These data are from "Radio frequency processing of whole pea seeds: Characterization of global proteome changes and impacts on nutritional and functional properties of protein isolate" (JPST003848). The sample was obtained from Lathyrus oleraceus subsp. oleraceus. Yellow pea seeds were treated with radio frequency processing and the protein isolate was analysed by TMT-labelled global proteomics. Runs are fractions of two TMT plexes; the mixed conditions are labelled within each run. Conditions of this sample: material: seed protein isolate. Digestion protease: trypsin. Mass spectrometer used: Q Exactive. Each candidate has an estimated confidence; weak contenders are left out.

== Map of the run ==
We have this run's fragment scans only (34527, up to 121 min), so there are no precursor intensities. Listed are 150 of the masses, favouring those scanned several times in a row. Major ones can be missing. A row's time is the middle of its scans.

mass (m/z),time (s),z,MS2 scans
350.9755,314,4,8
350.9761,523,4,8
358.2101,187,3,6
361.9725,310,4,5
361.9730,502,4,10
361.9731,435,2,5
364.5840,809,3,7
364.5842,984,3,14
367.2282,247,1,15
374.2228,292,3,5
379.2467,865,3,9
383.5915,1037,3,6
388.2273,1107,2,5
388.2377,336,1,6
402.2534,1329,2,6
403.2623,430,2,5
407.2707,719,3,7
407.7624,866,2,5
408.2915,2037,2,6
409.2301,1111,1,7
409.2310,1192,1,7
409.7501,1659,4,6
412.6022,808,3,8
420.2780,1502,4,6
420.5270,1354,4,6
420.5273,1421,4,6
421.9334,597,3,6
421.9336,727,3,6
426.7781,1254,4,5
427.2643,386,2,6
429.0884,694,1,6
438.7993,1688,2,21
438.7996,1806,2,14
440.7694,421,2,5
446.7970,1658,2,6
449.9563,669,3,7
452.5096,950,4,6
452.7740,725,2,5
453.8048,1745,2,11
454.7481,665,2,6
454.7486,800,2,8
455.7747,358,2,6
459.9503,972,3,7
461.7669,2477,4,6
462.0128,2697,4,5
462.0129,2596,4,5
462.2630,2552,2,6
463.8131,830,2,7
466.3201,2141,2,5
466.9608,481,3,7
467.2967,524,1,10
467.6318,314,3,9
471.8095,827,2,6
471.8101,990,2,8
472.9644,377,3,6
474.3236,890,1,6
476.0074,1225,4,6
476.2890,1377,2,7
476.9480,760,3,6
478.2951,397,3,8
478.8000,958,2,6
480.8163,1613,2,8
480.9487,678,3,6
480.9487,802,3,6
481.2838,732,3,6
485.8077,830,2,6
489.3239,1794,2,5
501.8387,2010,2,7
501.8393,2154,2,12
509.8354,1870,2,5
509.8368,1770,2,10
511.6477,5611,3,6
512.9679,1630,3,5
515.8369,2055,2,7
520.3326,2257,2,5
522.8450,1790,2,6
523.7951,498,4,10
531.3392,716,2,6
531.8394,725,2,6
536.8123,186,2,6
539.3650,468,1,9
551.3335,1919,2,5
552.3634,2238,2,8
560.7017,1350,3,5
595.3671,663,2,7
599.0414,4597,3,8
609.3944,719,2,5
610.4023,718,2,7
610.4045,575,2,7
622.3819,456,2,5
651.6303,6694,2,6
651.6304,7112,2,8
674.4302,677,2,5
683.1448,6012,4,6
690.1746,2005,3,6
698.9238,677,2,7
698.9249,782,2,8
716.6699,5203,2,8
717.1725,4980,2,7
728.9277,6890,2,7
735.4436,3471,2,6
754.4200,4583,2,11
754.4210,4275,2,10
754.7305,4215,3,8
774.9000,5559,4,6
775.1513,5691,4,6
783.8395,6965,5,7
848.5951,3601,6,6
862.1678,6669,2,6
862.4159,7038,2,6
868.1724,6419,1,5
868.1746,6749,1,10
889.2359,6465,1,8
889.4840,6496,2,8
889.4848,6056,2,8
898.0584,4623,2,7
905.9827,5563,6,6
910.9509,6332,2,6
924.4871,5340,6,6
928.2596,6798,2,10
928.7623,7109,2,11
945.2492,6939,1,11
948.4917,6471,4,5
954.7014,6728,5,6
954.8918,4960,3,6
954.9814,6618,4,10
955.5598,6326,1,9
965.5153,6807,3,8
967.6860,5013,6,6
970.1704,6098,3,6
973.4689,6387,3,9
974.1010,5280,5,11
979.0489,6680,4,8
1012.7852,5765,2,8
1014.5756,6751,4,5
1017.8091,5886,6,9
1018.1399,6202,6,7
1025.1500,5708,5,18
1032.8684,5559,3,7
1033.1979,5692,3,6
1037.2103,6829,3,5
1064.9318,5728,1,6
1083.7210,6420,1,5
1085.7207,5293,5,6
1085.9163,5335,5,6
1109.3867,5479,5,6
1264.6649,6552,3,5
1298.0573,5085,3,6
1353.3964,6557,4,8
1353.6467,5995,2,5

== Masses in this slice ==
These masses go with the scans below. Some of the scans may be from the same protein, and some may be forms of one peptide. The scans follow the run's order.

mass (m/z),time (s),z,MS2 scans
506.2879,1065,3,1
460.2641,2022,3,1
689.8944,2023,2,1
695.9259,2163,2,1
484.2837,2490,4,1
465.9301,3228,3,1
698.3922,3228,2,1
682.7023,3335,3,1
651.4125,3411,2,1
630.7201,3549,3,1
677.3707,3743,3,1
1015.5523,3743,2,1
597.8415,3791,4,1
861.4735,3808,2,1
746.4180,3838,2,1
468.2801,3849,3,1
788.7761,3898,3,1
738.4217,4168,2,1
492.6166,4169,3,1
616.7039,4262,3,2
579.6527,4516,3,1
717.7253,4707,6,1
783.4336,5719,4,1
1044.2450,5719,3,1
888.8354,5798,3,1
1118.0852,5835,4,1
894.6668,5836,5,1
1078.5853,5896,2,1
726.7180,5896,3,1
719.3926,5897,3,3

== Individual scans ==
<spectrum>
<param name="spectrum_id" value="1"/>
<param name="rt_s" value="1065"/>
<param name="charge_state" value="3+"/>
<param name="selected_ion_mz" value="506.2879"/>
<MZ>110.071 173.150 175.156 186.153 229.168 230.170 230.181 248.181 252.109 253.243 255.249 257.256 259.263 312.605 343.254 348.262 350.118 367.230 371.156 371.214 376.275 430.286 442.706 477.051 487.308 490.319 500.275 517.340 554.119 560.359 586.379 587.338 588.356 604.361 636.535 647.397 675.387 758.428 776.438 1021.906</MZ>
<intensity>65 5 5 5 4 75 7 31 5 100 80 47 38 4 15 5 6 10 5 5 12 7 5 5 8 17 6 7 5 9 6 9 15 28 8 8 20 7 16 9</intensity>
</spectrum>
Peptide: (tmt)-ISGTSTHNNK(tmt)
P(correct): 99%
Could also be: none found
From: Villin-2 (KIW84_032499, A0A9D4XV13)
Fragment matches: 110.071: imm H, 230.170: cleaved tag, 343.254: b1, 371.214: y4^2, 376.275: y1, 430.286: b2, 487.308: b3, 490.319: y2, 560.359: a4, 587.338: y3-17, 588.356: b4, 604.361: y3, 647.397: a5, 675.387: b5, 758.428: b6-18, 776.438: b6

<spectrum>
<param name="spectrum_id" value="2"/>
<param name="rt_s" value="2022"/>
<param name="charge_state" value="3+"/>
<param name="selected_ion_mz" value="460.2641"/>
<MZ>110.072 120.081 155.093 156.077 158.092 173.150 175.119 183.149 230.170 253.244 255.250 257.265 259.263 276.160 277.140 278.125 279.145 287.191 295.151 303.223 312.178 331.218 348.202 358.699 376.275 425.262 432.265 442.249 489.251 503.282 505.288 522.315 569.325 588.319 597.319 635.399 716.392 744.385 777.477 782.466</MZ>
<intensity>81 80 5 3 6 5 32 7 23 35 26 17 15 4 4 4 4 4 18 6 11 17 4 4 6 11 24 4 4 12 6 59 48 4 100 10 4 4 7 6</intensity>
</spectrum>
Peptide: (tmt)-TEHFLPIHR
P(correct): 99%
Could also be: none found
From: ATP synthase subunit beta (KIW84_065960, A0A9D4WEE2)
Fragment matches: 110.072: imm H, 120.081: imm F, 158.092: y1-17, 175.119: y1, 230.170: cleaved tag, 295.151: y2-17, 303.223: a1, 312.178: y2, 331.218: b1, 348.202: internal PIH, 425.262: y3, 432.265: a2, 442.249: b2-18, 505.288: y4-17, 522.315: y4, 569.325: a3, 597.319: b3, 635.399: y5, 716.392: a4, 744.385: b4, 782.466: y6

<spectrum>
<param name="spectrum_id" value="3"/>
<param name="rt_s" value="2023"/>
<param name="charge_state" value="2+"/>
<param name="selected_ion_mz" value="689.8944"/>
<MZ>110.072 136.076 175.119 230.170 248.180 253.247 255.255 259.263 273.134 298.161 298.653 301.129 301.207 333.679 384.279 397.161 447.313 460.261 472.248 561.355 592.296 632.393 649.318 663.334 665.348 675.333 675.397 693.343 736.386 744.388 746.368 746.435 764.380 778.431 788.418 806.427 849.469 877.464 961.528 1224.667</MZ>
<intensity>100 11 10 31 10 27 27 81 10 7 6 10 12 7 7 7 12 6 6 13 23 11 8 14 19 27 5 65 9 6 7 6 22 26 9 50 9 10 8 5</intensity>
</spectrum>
Peptide: (tmt)-TEHFLPIHR
P(correct): 90%
Could also be: none found
From: ATP synthase subunit beta (KIW84_065960, A0A9D4WEE2)
Fragment matches: 110.072: imm H, 175.119: y1, 230.170: cleaved tag, 460.261: b2, 744.388: b4

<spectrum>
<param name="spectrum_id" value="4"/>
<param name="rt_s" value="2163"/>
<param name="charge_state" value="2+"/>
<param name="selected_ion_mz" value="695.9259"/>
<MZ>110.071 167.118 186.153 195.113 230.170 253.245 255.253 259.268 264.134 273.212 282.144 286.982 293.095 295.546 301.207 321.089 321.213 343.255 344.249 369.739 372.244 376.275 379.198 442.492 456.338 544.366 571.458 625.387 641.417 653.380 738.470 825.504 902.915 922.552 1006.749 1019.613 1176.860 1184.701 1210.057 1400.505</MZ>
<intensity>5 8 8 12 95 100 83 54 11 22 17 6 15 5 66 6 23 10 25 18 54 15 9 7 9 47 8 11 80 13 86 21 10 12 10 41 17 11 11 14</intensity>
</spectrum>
Peptide: (tmt)-AAPPSPPPAK(tmt)
P(correct): 99%
Could also be: none found
From: ATP synthase subunit beta (KIW84_065960, A0A9D4WEE2)
Fragment matches: 167.118: internal PP-28, 195.113: internal PP, 230.170: cleaved tag, 264.134: internal PPS-18, 273.212: a1, 282.144: internal PPS, 301.207: b1, 344.249: a2, 369.739: y5^2, 372.244: b2, 376.275: y1, 379.198: internal PPSP, 544.366: y3, 625.387: a5, 641.417: y4, 653.380: b5, 738.470: y5, 825.504: y6, 922.552: y7, 1019.613: y8

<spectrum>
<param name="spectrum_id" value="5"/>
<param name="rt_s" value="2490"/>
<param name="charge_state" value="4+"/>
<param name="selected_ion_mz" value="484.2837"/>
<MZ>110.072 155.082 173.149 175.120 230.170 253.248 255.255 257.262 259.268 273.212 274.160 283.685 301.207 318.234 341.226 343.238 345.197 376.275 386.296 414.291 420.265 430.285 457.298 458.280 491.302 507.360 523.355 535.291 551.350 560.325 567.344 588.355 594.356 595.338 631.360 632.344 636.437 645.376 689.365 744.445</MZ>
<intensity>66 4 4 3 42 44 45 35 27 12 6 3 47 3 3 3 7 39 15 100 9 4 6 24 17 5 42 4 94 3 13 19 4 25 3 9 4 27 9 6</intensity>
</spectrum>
Peptide: unassigned

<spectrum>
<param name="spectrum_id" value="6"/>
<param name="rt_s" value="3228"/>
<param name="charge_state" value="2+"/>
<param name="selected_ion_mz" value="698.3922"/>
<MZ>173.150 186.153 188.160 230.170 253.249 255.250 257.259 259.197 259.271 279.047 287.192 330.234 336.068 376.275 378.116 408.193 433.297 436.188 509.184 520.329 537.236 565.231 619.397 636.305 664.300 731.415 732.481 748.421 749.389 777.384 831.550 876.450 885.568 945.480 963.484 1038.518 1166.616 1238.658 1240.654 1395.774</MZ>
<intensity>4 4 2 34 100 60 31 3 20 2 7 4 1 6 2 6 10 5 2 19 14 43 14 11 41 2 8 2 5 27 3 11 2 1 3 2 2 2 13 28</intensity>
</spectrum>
Peptide: [+229.1629]-GC[+45.9877]EVIVSGK[+229.1629]
P(correct): 90%
Could also be: none found
From: 40S ribosomal protein S3-3 (KIW84_063434, A0A9D4WB80)
Fragment matches: 230.170: cleaved tag, 259.197: a1, 279.047: internal C[+45.9877]E, 287.192: b1, 376.275: y1, 378.116: internal C[+45.9877]EV, 408.193: a2, 433.297: y2, 436.188: b2, 520.329: y3, 537.236: a3, 565.231: b3, 619.397: y4, 636.305: a4, 664.300: b4, 732.481: y5, 749.389: a5, 777.384: b5, 831.550: y6, 876.450: b6, 945.480: b7-18, 963.484: b7, 1395.774: parent

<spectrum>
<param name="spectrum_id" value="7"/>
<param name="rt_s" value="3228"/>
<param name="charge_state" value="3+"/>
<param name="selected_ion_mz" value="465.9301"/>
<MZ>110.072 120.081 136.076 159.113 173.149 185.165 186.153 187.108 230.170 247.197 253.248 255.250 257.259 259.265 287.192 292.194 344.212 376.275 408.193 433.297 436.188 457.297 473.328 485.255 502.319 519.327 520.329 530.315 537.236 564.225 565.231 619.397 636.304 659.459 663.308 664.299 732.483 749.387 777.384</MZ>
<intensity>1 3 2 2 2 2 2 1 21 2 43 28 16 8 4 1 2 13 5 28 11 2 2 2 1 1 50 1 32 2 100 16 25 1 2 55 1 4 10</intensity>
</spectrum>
Same neutral mass as scan 6, at another charge and at about the same time. Shared peaks include that scan's b3, b4, b5, y1, y2, y3, y4 and y5.
Peptide: [+229.1629]-GC[+45.9877]EVIVSGK[+229.1629]
P(correct): 90%
Could also be: none found
From: 40S ribosomal protein S3-3 (KIW84_063434, A0A9D4WB80)
Fragment matches: 159.113: internal VS-28, 187.108: internal VS, 230.170: cleaved tag, 287.192: b1, 376.275: y1, 408.193: a2, 433.297: y2, 436.188: b2, 502.319: y3-18, 520.329: y3, 537.236: a3, 565.231: b3, 619.397: y4, 636.304: a4, 664.299: b4, 732.483: y5, 749.387: a5, 777.384: b5

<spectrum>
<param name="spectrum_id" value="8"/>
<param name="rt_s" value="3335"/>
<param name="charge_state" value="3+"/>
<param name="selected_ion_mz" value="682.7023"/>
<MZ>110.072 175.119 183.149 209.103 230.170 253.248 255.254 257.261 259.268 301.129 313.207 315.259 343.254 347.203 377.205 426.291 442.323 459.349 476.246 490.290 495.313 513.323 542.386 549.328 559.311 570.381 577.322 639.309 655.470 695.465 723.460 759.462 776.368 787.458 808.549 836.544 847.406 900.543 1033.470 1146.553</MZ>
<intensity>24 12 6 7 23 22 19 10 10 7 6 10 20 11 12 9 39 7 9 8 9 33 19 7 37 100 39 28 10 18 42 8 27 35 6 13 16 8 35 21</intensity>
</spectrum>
Peptide: (tmt)-M(ox)LSPLILGEAHYETAR
P(correct): 99%
Could also be: none found
From: ATP synthase subunit beta (KIW84_065960, A0A9D4WEE2)
Fragment matches: 110.072: imm H, 175.119: y1, 209.103: internal AH, 230.170: cleaved tag, 301.129: internal HY, 347.203: y3, 377.205: b1, 426.291: b2-64, 476.246: y4, 490.290: b2, 513.323: b3-64, 549.328: a3, 559.311: b3-18, 577.322: b3, 639.309: y5, 723.460: b5-64, 759.462: a5, 776.368: y6, 787.458: b5, 836.544: b6-64, 847.406: y7, 900.543: b6, 1033.470: y9, 1146.553: y10

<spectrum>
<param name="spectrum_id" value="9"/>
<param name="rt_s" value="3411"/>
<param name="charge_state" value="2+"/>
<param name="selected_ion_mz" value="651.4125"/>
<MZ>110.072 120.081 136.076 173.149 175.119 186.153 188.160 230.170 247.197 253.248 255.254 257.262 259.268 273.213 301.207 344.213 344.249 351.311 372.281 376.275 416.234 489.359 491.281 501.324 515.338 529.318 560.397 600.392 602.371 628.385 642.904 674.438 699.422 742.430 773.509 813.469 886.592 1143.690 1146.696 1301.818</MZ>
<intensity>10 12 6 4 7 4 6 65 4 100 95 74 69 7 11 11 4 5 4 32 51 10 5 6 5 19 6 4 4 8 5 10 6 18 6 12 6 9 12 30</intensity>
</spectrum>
Peptide: (tmt)-ADLVNALK(tmt)
P(correct): 99%
Could also be: none found
From: Nucleosome assembly protein 1 (KIW84_013873, A0A9D5GYE0)
Fragment matches: 230.170: cleaved tag, 273.213: a1, 301.207: b1, 376.275: y1, 416.234: b2, 489.359: y2, 501.324: a3, 529.318: b3, 560.397: y3, 600.392: a4, 628.385: b4, 642.904: parent-17^2, 674.438: y4, 742.430: b5, 773.509: y5, 813.469: b6, 886.592: y6, 1301.818: parent

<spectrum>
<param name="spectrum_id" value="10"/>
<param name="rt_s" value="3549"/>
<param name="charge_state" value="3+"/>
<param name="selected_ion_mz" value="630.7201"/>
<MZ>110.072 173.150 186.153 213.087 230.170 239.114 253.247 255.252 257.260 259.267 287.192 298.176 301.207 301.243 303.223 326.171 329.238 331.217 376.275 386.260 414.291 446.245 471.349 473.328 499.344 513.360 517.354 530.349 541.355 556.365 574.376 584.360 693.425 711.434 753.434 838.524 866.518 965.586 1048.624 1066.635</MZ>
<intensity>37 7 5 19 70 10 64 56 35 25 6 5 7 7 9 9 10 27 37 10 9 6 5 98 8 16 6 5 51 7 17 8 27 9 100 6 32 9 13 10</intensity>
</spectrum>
Peptide: (tmt)-TPLPDIVTIHTPK(tmt)
P(correct): 99%
Could also be: none found
From: 40S ribosomal protein S3-3 (KIW84_063434, A0A9D4WB80)
Fragment matches: 110.072: imm H, 213.087: internal PD, 230.170: cleaved tag, 239.114: internal HT, 303.223: a1, 326.171: internal LPD, 331.217: b1, 376.275: y1, 473.328: y2, 513.360: a3, 541.355: b3, 556.365: y3-18, 574.376: y3, 693.425: y4-18, 711.434: y4, 753.434: b5, 838.524: a6, 866.518: b6, 965.586: b7, 1048.624: b8-18, 1066.635: b8

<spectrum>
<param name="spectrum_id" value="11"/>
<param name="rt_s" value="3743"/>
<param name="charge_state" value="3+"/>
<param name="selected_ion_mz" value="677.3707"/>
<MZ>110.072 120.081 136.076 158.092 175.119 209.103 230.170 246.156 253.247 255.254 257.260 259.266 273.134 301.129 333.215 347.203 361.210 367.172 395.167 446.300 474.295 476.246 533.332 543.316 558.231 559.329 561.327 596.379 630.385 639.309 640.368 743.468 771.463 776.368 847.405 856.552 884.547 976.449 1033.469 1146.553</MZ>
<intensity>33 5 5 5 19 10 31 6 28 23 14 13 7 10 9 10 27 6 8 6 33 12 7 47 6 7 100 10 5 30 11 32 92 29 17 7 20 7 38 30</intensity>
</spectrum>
Compared with scan 8, this peptide measures about 15.99 Da lighter. Shared peaks include scan 8's y1, y3, y4, y5, y6, y7, y9 and y10. Moved by the same mass: scan 8's b1 to 361.210, b2 to 474.295, b3 to 561.327, b5 to 771.463, b6 to 884.547.
Peptide: (tmt)-MLSPLILGEAHYETAR
P(correct): 99%
Could also be: none found
From: ATP synthase subunit beta (KIW84_065960, A0A9D4WEE2)
Fragment matches: 110.072: imm H, 136.076: imm Y, 158.092: y1-17, 175.119: y1, 209.103: internal AH, 230.170: cleaved tag, 246.156: y2, 273.134: internal HY-28, 301.129: internal HY, 333.215: a1, 347.203: y3, 361.210: b1, 395.167: internal GEAH, 446.300: a2, 474.295: b2, 476.246: y4, 533.332: a3, 543.316: b3-18, 561.327: b3, 639.309: y5, 640.368: b4-18, 743.468: a5, 771.463: b5, 776.368: y6, 847.405: y7, 856.552: a6, 884.547: b6, 976.449: y8, 1033.469: y9, 1146.553: y10

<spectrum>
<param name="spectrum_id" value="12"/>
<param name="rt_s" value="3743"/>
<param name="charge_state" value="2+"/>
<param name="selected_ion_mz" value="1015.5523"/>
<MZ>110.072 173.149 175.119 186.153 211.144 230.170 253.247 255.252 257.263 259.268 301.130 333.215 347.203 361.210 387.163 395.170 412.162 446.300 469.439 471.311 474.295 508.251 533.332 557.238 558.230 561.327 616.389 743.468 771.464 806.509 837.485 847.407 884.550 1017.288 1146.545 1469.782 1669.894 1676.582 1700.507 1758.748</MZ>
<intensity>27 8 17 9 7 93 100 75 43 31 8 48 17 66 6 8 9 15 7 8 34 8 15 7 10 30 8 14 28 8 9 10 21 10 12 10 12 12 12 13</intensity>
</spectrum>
The same neutral mass as scan 11, in a different charge state and at about the same time. Recurring here: that scan's b2, b3, b5, b6, y1, y3, y7 and y10.
Peptide: (tmt)-MLSPLILGEAHYETAR
P(correct): 99%
Could also be: none found
From: ATP synthase subunit beta (KIW84_065960, A0A9D4WEE2)
Fragment matches: 110.072: imm H, 175.119: y1, 211.144: internal PL, 230.170: cleaved tag, 301.130: internal HY, 333.215: a1, 347.203: y3, 361.210: b1, 395.170: internal GEAH, 446.300: a2, 474.295: b2, 533.332: a3, 561.327: b3, 743.468: a5, 771.464: b5, 847.407: y7, 884.550: b6, 1146.545: y10, 1469.782: y13, 1669.894: y15

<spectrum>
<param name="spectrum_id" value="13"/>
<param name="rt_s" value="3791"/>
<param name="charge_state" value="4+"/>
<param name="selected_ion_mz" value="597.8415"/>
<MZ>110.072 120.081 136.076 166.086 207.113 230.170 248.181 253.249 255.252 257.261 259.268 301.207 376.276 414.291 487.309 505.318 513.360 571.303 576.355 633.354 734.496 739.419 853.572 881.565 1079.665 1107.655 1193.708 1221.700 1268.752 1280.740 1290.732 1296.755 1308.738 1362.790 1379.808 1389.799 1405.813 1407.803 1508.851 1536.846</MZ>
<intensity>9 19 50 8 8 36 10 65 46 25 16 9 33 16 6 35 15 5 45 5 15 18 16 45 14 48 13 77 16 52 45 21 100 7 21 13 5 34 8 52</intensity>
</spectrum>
Peptide: (tmt)-FK(tmt)FPENSVELYAEK(tmt)
P(correct): 99%
Could also be: none found
From: 40S ribosomal protein S3-3 (KIW84_063434, A0A9D4WB80)
Fragment matches: 120.081: imm F, 136.076: imm Y, 230.170: cleaved tag, 376.276: y1, 487.309: y2-18, 505.318: y2, 576.355: y3, 734.496: b2, 739.419: y4, 853.572: a3, 881.565: b3, 1079.665: a5, 1107.655: b5, 1193.708: a6, 1221.700: b6, 1280.740: a7, 1290.732: b7-18, 1308.738: b7, 1379.808: a8, 1389.799: b8-18, 1407.803: b8, 1508.851: a9, 1536.846: b9

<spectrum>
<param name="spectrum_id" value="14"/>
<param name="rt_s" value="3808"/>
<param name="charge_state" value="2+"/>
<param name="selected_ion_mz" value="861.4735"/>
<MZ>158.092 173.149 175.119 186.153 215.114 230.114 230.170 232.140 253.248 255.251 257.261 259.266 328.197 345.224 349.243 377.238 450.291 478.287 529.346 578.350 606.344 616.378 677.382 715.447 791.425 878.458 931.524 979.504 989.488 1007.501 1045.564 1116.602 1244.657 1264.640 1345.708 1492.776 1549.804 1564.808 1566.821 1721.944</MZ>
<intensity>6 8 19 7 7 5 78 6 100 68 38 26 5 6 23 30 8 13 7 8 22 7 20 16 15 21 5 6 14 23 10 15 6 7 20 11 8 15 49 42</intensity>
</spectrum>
Peptide: (tmt)-FTQANSEVSALLGR
P(correct): 99%
Could also be: none found
From: ATP synthase subunit beta (KIW84_065960, A0A9D4WEE2)
Fragment matches: 158.092: y1-17, 175.119: y1, 215.114: y2-17, 230.114: internal TQ, 230.170: cleaved tag, 232.140: y2, 328.197: y3-17, 345.224: y3, 349.243: a1, 377.238: b1, 450.291: a2, 478.287: b2, 529.346: y5, 578.350: a3, 606.344: b3, 616.378: y6, 677.382: b4, 715.447: y7, 791.425: b5, 878.458: b6, 931.524: y9, 979.504: a7, 989.488: b7-18, 1007.501: b7, 1045.564: y10, 1116.602: y11, 1244.657: y12, 1264.640: b10, 1345.708: y13, 1721.944: parent

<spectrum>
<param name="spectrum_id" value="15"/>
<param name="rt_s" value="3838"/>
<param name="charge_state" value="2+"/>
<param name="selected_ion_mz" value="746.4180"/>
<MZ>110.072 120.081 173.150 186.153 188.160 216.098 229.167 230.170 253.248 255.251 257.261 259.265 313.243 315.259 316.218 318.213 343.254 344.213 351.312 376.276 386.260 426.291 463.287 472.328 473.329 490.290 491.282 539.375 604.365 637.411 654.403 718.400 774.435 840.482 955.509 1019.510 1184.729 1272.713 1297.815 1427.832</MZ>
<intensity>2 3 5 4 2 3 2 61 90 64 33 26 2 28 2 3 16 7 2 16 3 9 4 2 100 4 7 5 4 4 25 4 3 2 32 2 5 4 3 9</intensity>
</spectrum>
Peptide: (tmt)-IM(ox)LDWDPK(tmt)
P(correct): 99%
Could also be: none found
From: 40S ribosomal protein S3-3 (KIW84_063434, A0A9D4WB80)
Fragment matches: 230.170: cleaved tag, 315.259: a1, 343.254: b1, 376.276: y1, 426.291: b2-64, 473.329: y2, 490.290: b2, 539.375: b3-64, 654.403: b4-64, 718.400: b4, 774.435: y4, 840.482: b5-64, 955.509: b6-64, 1019.510: b6

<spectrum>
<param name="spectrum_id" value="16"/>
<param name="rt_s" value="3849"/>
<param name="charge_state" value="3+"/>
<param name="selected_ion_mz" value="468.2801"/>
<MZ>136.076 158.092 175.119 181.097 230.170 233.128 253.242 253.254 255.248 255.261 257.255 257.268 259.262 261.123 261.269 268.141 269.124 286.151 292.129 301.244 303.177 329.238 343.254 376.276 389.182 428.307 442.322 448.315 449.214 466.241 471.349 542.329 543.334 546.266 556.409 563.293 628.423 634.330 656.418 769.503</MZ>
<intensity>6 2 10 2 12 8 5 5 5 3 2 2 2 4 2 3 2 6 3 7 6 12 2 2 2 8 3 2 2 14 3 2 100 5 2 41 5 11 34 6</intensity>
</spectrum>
Peptide: (tmt)-VVDLLAPYQR
P(correct): 99%
Could also be: none found
From: ATP synthase subunit beta (KIW84_065960, A0A9D4WEE2)
Fragment matches: 136.076: imm Y, 158.092: y1-17, 175.119: y1, 230.170: cleaved tag, 233.128: internal PY-28, 261.123: internal PY, 286.151: y2-17, 292.129: internal YQ, 301.244: a1, 303.177: y2, 329.238: b1, 389.182: internal PYQ, 428.307: b2, 449.214: y3-17, 466.241: y3, 543.334: b3, 546.266: y4-17, 563.293: y4, 628.423: a4, 634.330: y5, 656.418: b4, 769.503: b5

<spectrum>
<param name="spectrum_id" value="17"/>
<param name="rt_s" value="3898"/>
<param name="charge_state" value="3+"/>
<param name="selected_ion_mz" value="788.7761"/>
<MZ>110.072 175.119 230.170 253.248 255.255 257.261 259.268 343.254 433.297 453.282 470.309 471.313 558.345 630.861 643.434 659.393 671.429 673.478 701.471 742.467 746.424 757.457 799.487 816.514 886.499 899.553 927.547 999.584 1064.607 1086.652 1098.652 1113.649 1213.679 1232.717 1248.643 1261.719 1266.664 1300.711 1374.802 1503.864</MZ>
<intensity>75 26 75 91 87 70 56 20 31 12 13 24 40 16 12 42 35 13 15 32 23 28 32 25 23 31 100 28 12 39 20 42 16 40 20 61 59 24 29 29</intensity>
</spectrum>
Peptide: (tmt)-IQSLAGQHSDVLESLSPVVR
P(correct): 99%
Could also be: none found
From: Nucleosome assembly protein 1 (KIW84_013873, A0A9D5GYE0)
Fragment matches: 110.072: imm H, 175.119: y1, 230.170: cleaved tag, 343.254: b1, 453.282: y4-17, 470.309: y4, 471.313: b2, 558.345: b3, 643.434: a4, 671.429: b4, 742.467: b5, 757.457: y7, 799.487: b6, 886.499: y8, 899.553: a7, 927.547: b7, 999.584: y9, 1064.607: b8, 1098.652: y10, 1213.679: y11, 1248.643: b10-18, 1266.664: b10, 1300.711: y12

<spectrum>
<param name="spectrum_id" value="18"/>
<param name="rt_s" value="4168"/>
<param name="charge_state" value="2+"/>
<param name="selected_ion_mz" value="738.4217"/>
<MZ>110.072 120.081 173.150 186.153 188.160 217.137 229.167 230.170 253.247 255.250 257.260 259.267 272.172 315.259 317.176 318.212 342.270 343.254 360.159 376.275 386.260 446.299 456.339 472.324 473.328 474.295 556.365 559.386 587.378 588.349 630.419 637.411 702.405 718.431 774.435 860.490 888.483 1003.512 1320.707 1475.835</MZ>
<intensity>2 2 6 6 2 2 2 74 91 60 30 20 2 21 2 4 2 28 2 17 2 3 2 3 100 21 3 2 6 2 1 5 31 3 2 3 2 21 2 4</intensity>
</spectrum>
Compared with scan 15, this peptide measures about 15.99 Da lighter. The peaks in common include that scan's b1, y1, y2 and y4. Shifted by that mass: scan 15's b2 to 474.295, b4 to 702.405, b6 to 1003.512.
Peptide: (tmt)-IMLDWDPK(tmt)
P(correct): 99%
Could also be: none found
From: 40S ribosomal protein S3-3 (KIW84_063434, A0A9D4WB80)
Fragment matches: 230.170: cleaved tag, 315.259: a1, 343.254: b1, 360.159: internal MLD, 376.275: y1, 446.299: a2, 473.328: y2, 474.295: b2, 559.386: a3, 587.378: b3, 588.349: y3, 702.405: b4, 774.435: y4, 860.490: a5, 888.483: b5, 1003.512: b6, 1475.835: parent

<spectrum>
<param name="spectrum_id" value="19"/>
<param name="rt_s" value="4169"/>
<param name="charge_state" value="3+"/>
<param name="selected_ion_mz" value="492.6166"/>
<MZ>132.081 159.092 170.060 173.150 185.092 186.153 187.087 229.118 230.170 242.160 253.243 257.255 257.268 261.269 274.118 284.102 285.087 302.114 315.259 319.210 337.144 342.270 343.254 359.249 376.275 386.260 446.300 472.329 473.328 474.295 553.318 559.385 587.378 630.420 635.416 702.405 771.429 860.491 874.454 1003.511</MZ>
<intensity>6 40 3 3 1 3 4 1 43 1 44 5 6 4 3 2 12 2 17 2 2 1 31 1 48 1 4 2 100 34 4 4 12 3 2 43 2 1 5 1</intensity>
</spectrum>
Same neutral mass as scan 18, at another charge and at about the same time. Recurring here: scan 18's b1, b2, b3, b4, b6, y1 and y2.
Peptide: (tmt)-IMLDWDPK(tmt)
P(correct): 99%
Could also be: none found
From: 40S ribosomal protein S3-3 (KIW84_063434, A0A9D4WB80)
Fragment matches: 159.092: imm W, 229.118: internal LD, 230.170: cleaved tag, 274.118: internal DW-28, 302.114: internal DW, 315.259: a1, 343.254: b1, 359.249: y1-17, 376.275: y1, 446.300: a2, 473.328: y2, 474.295: b2, 559.385: a3, 587.378: b3, 702.405: b4, 1003.511: b6

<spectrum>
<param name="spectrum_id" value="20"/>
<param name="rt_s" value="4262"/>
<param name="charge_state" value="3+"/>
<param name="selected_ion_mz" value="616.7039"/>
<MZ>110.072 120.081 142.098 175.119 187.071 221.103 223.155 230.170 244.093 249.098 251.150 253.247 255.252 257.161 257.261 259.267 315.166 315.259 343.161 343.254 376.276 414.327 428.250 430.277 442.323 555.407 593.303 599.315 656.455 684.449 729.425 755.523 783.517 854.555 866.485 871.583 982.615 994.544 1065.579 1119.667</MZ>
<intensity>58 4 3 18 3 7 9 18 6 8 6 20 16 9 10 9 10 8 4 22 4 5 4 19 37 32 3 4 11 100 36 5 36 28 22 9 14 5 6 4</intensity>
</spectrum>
Peptide: (tmt)-LVLEVAQHLGEGVVR
P(correct): 99%
Could also be: none found
From: ATP synthase subunit beta (KIW84_065960, A0A9D4WEE2)
Fragment matches: 110.072: imm H, 175.119: y1, 187.071: internal GE, 223.155: internal HL-28, 230.170: cleaved tag, 244.093: internal GEG, 251.150: internal HL, 257.161: y2-17, 315.259: a1, 343.161: internal GEGV, 343.254: b1, 414.327: a2, 430.277: y4, 442.323: b2, 555.407: b3, 599.315: y6-17, 656.455: a4, 684.449: b4, 729.425: y7, 755.523: a5, 783.517: b5, 854.555: b6, 866.485: y8, 982.615: b7, 994.544: y9, 1065.579: y10, 1119.667: b8

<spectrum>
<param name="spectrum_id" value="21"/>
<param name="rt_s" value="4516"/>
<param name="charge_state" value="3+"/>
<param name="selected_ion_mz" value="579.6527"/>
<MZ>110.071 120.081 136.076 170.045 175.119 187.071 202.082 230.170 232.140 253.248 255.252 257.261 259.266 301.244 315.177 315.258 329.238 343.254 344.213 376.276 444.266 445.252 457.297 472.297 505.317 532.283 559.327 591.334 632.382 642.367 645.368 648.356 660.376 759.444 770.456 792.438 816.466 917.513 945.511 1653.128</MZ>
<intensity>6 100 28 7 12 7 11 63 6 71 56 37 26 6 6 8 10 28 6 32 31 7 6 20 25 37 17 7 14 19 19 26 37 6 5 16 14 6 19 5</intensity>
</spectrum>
Peptide: (tmt)-IESTVGEFLSNVGR
P(correct): 99%
Could also be: none found
From: Uncharacterized protein (KIW84_076661, A0A9D4VX45)
Fragment matches: 120.081: imm F, 175.119: y1, 187.071: internal GE, 202.082: internal SN, 230.170: cleaved tag, 232.140: y2, 315.258: a1, 343.254: b1, 445.252: y4, 472.297: b2, 532.283: y5, 559.327: b3, 632.382: a4, 642.367: b4-18, 645.368: y6, 660.376: b4, 759.444: b5, 792.438: y7, 816.466: b6, 917.513: a7, 945.511: b7

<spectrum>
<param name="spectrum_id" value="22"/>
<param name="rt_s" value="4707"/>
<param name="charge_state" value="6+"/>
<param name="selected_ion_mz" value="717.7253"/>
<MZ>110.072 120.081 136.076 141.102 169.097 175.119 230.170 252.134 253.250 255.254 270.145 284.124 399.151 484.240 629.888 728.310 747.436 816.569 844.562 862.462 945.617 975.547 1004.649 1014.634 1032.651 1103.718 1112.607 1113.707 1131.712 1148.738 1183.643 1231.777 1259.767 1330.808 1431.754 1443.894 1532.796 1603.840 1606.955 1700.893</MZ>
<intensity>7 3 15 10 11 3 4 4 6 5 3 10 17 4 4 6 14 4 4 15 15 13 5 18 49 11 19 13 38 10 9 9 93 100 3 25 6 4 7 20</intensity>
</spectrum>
Peptide: (tmt)-K(tmt)GSITSVQAIYVPADDLTDPAPATTFAHLDATTVLSR
P(correct): 99%
Could also be: none found
From: ATP synthase subunit beta (KIW84_065960, A0A9D4WEE2)
Fragment matches: 110.072: imm H, 120.081: imm F, 136.076: imm Y, 141.102: internal PA-28, 169.097: internal PA, 175.119: y1, 230.170: cleaved tag, 252.134: internal PAT-18, 270.145: internal PAT, 284.124: internal PAD, 399.151: internal PADD, 747.436: y7, 816.569: a4, 844.562: b4, 862.462: y8, 945.617: b5, 975.547: y9, 1004.649: a6, 1014.634: b6-18, 1032.651: b6, 1103.718: a7, 1112.607: y10, 1113.707: b7-18, 1131.712: b7, 1183.643: y11, 1231.777: a8, 1259.767: b8, 1330.808: b9, 1431.754: y13, 1443.894: b10, 1532.796: y14, 1603.840: y15, 1606.955: b11, 1700.893: y16

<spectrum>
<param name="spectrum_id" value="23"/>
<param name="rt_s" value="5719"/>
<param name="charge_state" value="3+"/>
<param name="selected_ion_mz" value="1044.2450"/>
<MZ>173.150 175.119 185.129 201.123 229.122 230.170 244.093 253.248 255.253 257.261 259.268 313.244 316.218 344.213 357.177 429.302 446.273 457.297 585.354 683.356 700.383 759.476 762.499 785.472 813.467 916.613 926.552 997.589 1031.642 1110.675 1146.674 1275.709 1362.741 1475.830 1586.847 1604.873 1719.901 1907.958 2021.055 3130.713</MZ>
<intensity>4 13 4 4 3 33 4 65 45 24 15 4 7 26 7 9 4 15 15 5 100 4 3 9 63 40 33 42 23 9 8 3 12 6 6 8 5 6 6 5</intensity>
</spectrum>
Peptide: (tmt)-NLQDIIAILGMDELSEDDK(tmt)LTVAR
P(correct): 99%
Could also be: none found
From: ATP synthase subunit beta (KIW84_065960, A0A9D4WEE2)
Fragment matches: 175.119: y1, 185.129: internal IA, 201.123: internal LS, 230.170: cleaved tag, 244.093: internal QD, 316.218: a1, 344.213: b1, 357.177: internal LQD, 429.302: a2, 446.273: y4, 457.297: b2, 585.354: b3, 683.356: b4-17, 700.383: b4, 785.472: a5, 813.467: b5, 916.613: y6, 926.552: b6, 997.589: b7, 1031.642: y7, 1110.675: b8, 1146.674: y8, 1275.709: y9, 1362.741: y10, 1475.830: y11, 1586.847: y12-18, 1604.873: y12, 1719.901: y13, 1907.958: y15, 2021.055: y16, 3130.713: parent

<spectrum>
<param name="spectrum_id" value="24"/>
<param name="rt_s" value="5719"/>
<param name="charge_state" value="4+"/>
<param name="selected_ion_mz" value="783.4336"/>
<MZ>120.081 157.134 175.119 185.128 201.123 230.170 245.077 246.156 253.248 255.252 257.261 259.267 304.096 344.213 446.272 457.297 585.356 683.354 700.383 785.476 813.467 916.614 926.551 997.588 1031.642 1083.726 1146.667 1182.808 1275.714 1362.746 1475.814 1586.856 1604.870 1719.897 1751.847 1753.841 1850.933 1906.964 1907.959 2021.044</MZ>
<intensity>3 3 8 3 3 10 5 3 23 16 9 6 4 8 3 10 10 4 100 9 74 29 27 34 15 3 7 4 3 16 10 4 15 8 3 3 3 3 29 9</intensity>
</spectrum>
Same neutral mass as scan 23, at another charge and at about the same time. Shared peaks include that scan's y8, y9, y10, y11, y12, y13, y15 and y16.
Peptide: (tmt)-NLQDIIAILGMDELSEDDK(tmt)LTVAR
P(correct): 99%
Could also be: none found
From: ATP synthase subunit beta (KIW84_065960, A0A9D4WEE2)
Fragment matches: 157.134: internal IA-28, 175.119: y1, 185.128: internal IA, 201.123: internal LS, 230.170: cleaved tag, 245.077: internal DE, 246.156: y2, 304.096: internal GMD, 344.213: b1, 446.272: y4, 457.297: b2, 585.356: b3, 683.354: b4-17, 700.383: b4, 785.476: a5, 813.467: b5, 916.614: y6, 926.551: b6, 997.588: b7, 1031.642: y7, 1146.667: y8, 1275.714: y9, 1362.746: y10, 1475.814: y11, 1586.856: y12-18, 1604.870: y12, 1719.897: y13, 1850.933: y14, 1907.959: y15, 2021.044: y16

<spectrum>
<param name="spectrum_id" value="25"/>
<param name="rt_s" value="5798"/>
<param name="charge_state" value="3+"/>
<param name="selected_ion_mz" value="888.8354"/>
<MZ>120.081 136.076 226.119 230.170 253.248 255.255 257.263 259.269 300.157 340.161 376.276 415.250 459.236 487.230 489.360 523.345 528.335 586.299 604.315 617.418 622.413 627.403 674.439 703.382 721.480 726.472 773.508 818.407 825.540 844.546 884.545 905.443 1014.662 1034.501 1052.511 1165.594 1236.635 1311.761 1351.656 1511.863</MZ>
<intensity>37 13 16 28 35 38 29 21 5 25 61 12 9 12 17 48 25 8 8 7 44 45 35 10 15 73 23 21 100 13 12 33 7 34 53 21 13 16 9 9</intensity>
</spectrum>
Peptide: (tmt)-SGETVDSFIADLSVGLAVGQIK(tmt)
P(correct): 99%
Could also be: none found
From: phosphopyruvate hydratase (KIW84_020109, A0A9D4Y9L9)
Fragment matches: 120.081: imm F, 230.170: cleaved tag, 300.157: internal IAD, 376.276: y1, 489.360: y2, 586.299: b4-18, 604.315: b4, 617.418: y3, 674.439: y4, 703.382: b5, 773.508: y5, 818.407: b6, 844.546: y6, 905.443: b7, 1034.501: b8-18, 1052.511: b8, 1165.594: b9, 1236.635: b10, 1351.656: b11

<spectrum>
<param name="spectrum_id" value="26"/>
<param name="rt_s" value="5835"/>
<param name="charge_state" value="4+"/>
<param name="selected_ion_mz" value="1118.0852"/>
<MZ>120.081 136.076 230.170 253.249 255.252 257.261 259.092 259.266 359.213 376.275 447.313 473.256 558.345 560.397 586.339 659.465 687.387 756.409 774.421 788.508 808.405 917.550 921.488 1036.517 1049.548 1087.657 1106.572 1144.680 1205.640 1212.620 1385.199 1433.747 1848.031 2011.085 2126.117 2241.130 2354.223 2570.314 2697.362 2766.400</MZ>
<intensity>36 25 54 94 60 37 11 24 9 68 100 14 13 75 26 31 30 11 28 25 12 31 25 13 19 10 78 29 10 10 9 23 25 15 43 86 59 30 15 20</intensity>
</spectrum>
Peptide: (tmt)-ENITSFQGVLDGK(tmt)YDDLSEQSFYMVGGIEEVIAK(tmt)
P(correct): 99%
Could also be: none found
From: ATP synthase subunit beta (KIW84_065960, A0A9D4WEE2)
Fragment matches: 120.081: imm F, 136.076: imm Y, 230.170: cleaved tag, 259.092: internal EE, 359.213: b1, 376.275: y1, 447.313: y2, 473.256: b2, 558.345: a3, 560.397: y3, 586.339: b3, 659.465: y4, 687.387: b4, 756.409: b5-18, 774.421: b5, 788.508: y5, 917.550: y6, 921.488: b6, 1049.548: b7, 1087.657: y8, 1106.572: b8, 1144.680: y9, 1205.640: b9, 1212.620: b18-17^2, 1433.747: b11, 1848.031: b13, 2011.085: b14, 2126.117: b15, 2241.130: b16, 2354.223: b17, 2570.314: b19

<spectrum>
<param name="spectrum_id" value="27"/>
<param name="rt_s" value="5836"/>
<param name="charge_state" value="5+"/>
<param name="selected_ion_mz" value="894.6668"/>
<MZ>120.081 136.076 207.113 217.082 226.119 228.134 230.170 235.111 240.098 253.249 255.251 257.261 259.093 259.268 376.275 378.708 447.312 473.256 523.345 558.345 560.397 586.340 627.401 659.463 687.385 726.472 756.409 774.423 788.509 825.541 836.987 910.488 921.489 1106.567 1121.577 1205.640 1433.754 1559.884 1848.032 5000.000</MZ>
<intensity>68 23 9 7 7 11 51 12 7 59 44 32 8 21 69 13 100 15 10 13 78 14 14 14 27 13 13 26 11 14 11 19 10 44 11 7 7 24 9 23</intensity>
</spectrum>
Same neutral mass as scan 26, at another charge and at about the same time. Shared peaks include that scan's b9, b11, b13, y1, y2, y3, y4 and y5.
Peptide: (tmt)-ENITSFQGVLDGK(tmt)YDDLSEQSFYMVGGIEEVIAK(tmt)
P(correct): 90%
Could also be: none found
From: ATP synthase subunit beta (KIW84_065960, A0A9D4WEE2)
Fragment matches: 120.081: imm F, 136.076: imm Y, 217.082: internal SE, 228.134: internal NI, 230.170: cleaved tag, 259.093: internal EE, 376.275: y1, 447.312: y2, 473.256: b2, 558.345: a3, 560.397: y3, 586.340: b3, 659.463: y4, 687.385: b4, 756.409: b5-18, 774.423: b5, 788.509: y5, 921.489: b6, 1106.567: b8, 1205.640: b9, 1433.754: b11, 1848.032: b13

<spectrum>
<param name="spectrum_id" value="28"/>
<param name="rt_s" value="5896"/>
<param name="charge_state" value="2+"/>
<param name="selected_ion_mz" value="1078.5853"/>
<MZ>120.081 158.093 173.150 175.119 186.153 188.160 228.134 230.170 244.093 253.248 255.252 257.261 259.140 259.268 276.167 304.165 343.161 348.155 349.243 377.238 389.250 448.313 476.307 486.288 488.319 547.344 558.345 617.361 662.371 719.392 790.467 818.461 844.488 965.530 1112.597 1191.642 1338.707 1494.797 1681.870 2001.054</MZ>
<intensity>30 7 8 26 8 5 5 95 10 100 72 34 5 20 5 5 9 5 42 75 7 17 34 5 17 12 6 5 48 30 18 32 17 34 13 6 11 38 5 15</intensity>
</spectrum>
Peptide: (tmt)-FVADGVFFAELNEVLTR
P(correct): 99%
Could also be: none found
From: 40S ribosomal protein S3-3 (KIW84_063434, A0A9D4WB80)
Fragment matches: 120.081: imm F, 158.093: y1-17, 175.119: y1, 228.134: internal LN, 230.170: cleaved tag, 244.093: internal NE, 259.140: y2-17, 276.167: y2, 304.165: internal GVF, 343.161: internal NEV, 348.155: internal FAE, 349.243: a1, 377.238: b1, 389.250: y3, 448.313: a2, 476.307: b2, 488.319: y4, 547.344: b3, 617.361: y5, 662.371: b4, 719.392: b5, 790.467: a6, 818.461: b6, 844.488: y7, 965.530: b7, 1112.597: b8, 1191.642: y10, 1338.707: y11, 1494.797: y13

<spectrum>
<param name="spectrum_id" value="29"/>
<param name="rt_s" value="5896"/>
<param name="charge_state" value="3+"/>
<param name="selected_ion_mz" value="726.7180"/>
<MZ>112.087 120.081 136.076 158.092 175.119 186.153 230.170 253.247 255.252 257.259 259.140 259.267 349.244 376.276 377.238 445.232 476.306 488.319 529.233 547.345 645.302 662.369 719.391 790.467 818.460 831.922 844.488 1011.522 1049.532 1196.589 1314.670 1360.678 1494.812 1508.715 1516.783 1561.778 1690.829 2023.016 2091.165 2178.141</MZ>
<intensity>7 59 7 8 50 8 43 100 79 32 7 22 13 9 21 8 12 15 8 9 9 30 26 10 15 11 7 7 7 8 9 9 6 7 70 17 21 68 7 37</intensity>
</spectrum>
Against scan 28, this peptide measures about 21.98 Da heavier. Recurring here: that scan's b2, b3, b4, b5, b6, y1, y4 and y7. Shifted by that mass: scan 28's y11 to 1360.678, y13 to 1516.783.
Peptide: (tmt)-FVADGVFFAELNEVLTR and a sodium ion in place of a proton (+21.982 Da), position not fixed by the fragments
P(correct): 90%
Could also be: none found
From: 40S ribosomal protein S3-3 (KIW84_063434, A0A9D4WB80)
Fragment matches: 112.087: imm R-17, 120.081: imm F, 158.092: y1-17, 175.119: y1, 230.170: cleaved tag, 259.140: y2-17, 349.244: a1, 377.238: b1, 476.306: b2, 488.319: y4, 547.345: b3, 662.369: b4, 719.391: b5, 790.467: a6, 818.460: b6, 844.488: y7, 1049.532: y9-17, 1196.589: y10-17, 1360.678: y11, 1516.783: y13, 1561.778: b12, 1690.829: b13, 2178.141: parent

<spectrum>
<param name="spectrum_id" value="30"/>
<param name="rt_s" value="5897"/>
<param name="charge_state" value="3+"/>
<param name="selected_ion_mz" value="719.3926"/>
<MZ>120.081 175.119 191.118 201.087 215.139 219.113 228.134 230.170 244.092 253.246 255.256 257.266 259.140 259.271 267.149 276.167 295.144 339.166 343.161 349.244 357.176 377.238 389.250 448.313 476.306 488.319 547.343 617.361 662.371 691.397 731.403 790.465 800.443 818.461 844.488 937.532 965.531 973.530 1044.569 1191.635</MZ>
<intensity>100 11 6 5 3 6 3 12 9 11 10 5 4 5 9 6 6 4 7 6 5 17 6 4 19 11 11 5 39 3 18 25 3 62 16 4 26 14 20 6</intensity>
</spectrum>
The same neutral mass as scan 28, in a different charge state and at about the same time. Recurring here: that scan's b7, y1, y2, y3, y4, y5, y7 and y10.
Peptide: (tmt)-FVADGVFFAELNEVLTR
P(correct): 99%
Could also be: none found
From: 40S ribosomal protein S3-3 (KIW84_063434, A0A9D4WB80)
Fragment matches: 120.081: imm F, 175.119: y1, 191.118: internal FA-28, 201.087: internal AE, 215.139: internal LT, 219.113: internal FA, 228.134: internal LN, 230.170: cleaved tag, 244.092: internal NE, 259.140: y2-17, 267.149: internal FF-28, 276.167: y2, 295.144: internal FF, 339.166: internal ELN-18, 343.161: internal NEV, 349.244: a1, 357.176: internal ELN, 377.238: b1, 389.250: y3, 448.313: a2, 476.306: b2, 488.319: y4, 547.343: b3, 617.361: y5, 662.371: b4, 731.403: y6, 790.465: a6, 800.443: b6-18, 818.461: b6, 844.488: y7, 937.532: a7, 965.531: b7, 973.530: y8, 1044.569: y9, 1191.635: y10

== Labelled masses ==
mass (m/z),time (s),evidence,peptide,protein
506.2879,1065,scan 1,(tmt)-ISGTSTHNNK(tmt),Villin-2 (A0A9D4XV13)
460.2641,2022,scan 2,(tmt)-TEHFLPIHR,ATP synthase subunit beta (A0A9D4WEE2)
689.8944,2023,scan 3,(tmt)-TEHFLPIHR,ATP synthase subunit beta (A0A9D4WEE2)
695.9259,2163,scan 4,(tmt)-AAPPSPPPAK(tmt),ATP synthase subunit beta (A0A9D4WEE2)
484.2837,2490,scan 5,unassigned,-
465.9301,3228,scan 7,[+229.1629]-GC[+45.9877]EVIVSGK[+229.1629],40S ribosomal protein S3-3 (A0A9D4WB80)
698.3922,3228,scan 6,[+229.1629]-GC[+45.9877]EVIVSGK[+229.1629],40S ribosomal protein S3-3 (A0A9D4WB80)
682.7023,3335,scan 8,(tmt)-M(ox)LSPLILGEAHYETAR,ATP synthase subunit beta (A0A9D4WEE2)
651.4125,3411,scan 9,(tmt)-ADLVNALK(tmt),Nucleosome assembly protein 1 (A0A9D5GYE0)
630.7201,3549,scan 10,(tmt)-TPLPDIVTIHTPK(tmt),40S ribosomal protein S3-3 (A0A9D4WB80)
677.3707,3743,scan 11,(tmt)-MLSPLILGEAHYETAR,ATP synthase subunit beta (A0A9D4WEE2)
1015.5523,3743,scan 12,(tmt)-MLSPLILGEAHYETAR,ATP synthase subunit beta (A0A9D4WEE2)
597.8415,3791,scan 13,(tmt)-FK(tmt)FPENSVELYAEK(tmt),40S ribosomal protein S3-3 (A0A9D4WB80)
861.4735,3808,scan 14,(tmt)-FTQANSEVSALLGR,ATP synthase subunit beta (A0A9D4WEE2)
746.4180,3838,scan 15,(tmt)-IM(ox)LDWDPK(tmt),40S ribosomal protein S3-3 (A0A9D4WB80)
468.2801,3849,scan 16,(tmt)-VVDLLAPYQR,ATP synthase subunit beta (A0A9D4WEE2)
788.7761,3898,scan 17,(tmt)-IQSLAGQHSDVLESLSPVVR,Nucleosome assembly protein 1 (A0A9D5GYE0)
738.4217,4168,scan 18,(tmt)-IMLDWDPK(tmt),40S ribosomal protein S3-3 (A0A9D4WB80)
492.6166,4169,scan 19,(tmt)-IMLDWDPK(tmt),40S ribosomal protein S3-3 (A0A9D4WB80)
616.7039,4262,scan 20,(tmt)-LVLEVAQHLGEGVVR,ATP synthase subunit beta (A0A9D4WEE2)
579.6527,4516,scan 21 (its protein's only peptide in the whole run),(tmt)-IESTVGEFLSNVGR,Uncharacterized protein (A0A9D4VX45) (rests on one peptide)
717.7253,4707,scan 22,(tmt)-K(tmt)GSITSVQAIYVPADDLTDPAPATTFAHLDATTVLSR,ATP synthase subunit beta (A0A9D4WEE2)
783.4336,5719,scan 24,(tmt)-NLQDIIAILGMDELSEDDK(tmt)LTVAR,ATP synthase subunit beta (A0A9D4WEE2)
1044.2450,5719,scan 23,(tmt)-NLQDIIAILGMDELSEDDK(tmt)LTVAR,ATP synthase subunit beta (A0A9D4WEE2)
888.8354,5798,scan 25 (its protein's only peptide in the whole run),(tmt)-SGETVDSFIADLSVGLAVGQIK(tmt),phosphopyruvate hydratase (A0A9D4Y9L9) (rests on one peptide)
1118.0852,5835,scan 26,(tmt)-ENITSFQGVLDGK(tmt)YDDLSEQSFYMVGGIEEVIAK(tmt),ATP synthase subunit beta (A0A9D4WEE2)
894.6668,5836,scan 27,(tmt)-ENITSFQGVLDGK(tmt)YDDLSEQSFYMVGGIEEVIAK(tmt),ATP synthase subunit beta (A0A9D4WEE2)
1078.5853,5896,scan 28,(tmt)-FVADGVFFAELNEVLTR,40S ribosomal protein S3-3 (A0A9D4WB80)
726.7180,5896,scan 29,(tmt)-FVADGVFFAELNEVLTR with a sodium ion in place of a proton (+21.982 Da) (unlocalised),40S ribosomal protein S3-3 (A0A9D4WB80)
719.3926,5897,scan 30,(tmt)-FVADGVFFAELNEVLTR,40S ribosomal protein S3-3 (A0A9D4WB80)

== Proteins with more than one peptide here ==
- Scans 2, 3, 4, 8, 11, 12, 14, 16, 20, 22, 23, 24, 26 and 27: 9 peptides of ATP synthase subunit beta (KIW84_065960, A0A9D4WEE2). These scans cover residues 71-80, 134-148, 199-207, 228-237, 352-365, 392-428, 448-463, 474-497 and 527-560 of its 573 residues.
- Scans 6, 7, 10, 13, 15, 18, 19, 28, 29 and 30: 5 peptides of 40S ribosomal protein S3-3 (KIW84_063434, A0A9D4WB80). These scans cover residues 11-27, 77-90, 133-141, 188-195 and 202-214 of its 244 residues.
- Scans 9 and 17: 2 peptides of Nucleosome assembly protein 1 (KIW84_013873, A0A9D5GYE0). These scans cover residues 23-30 and 33-52 of its 367 residues.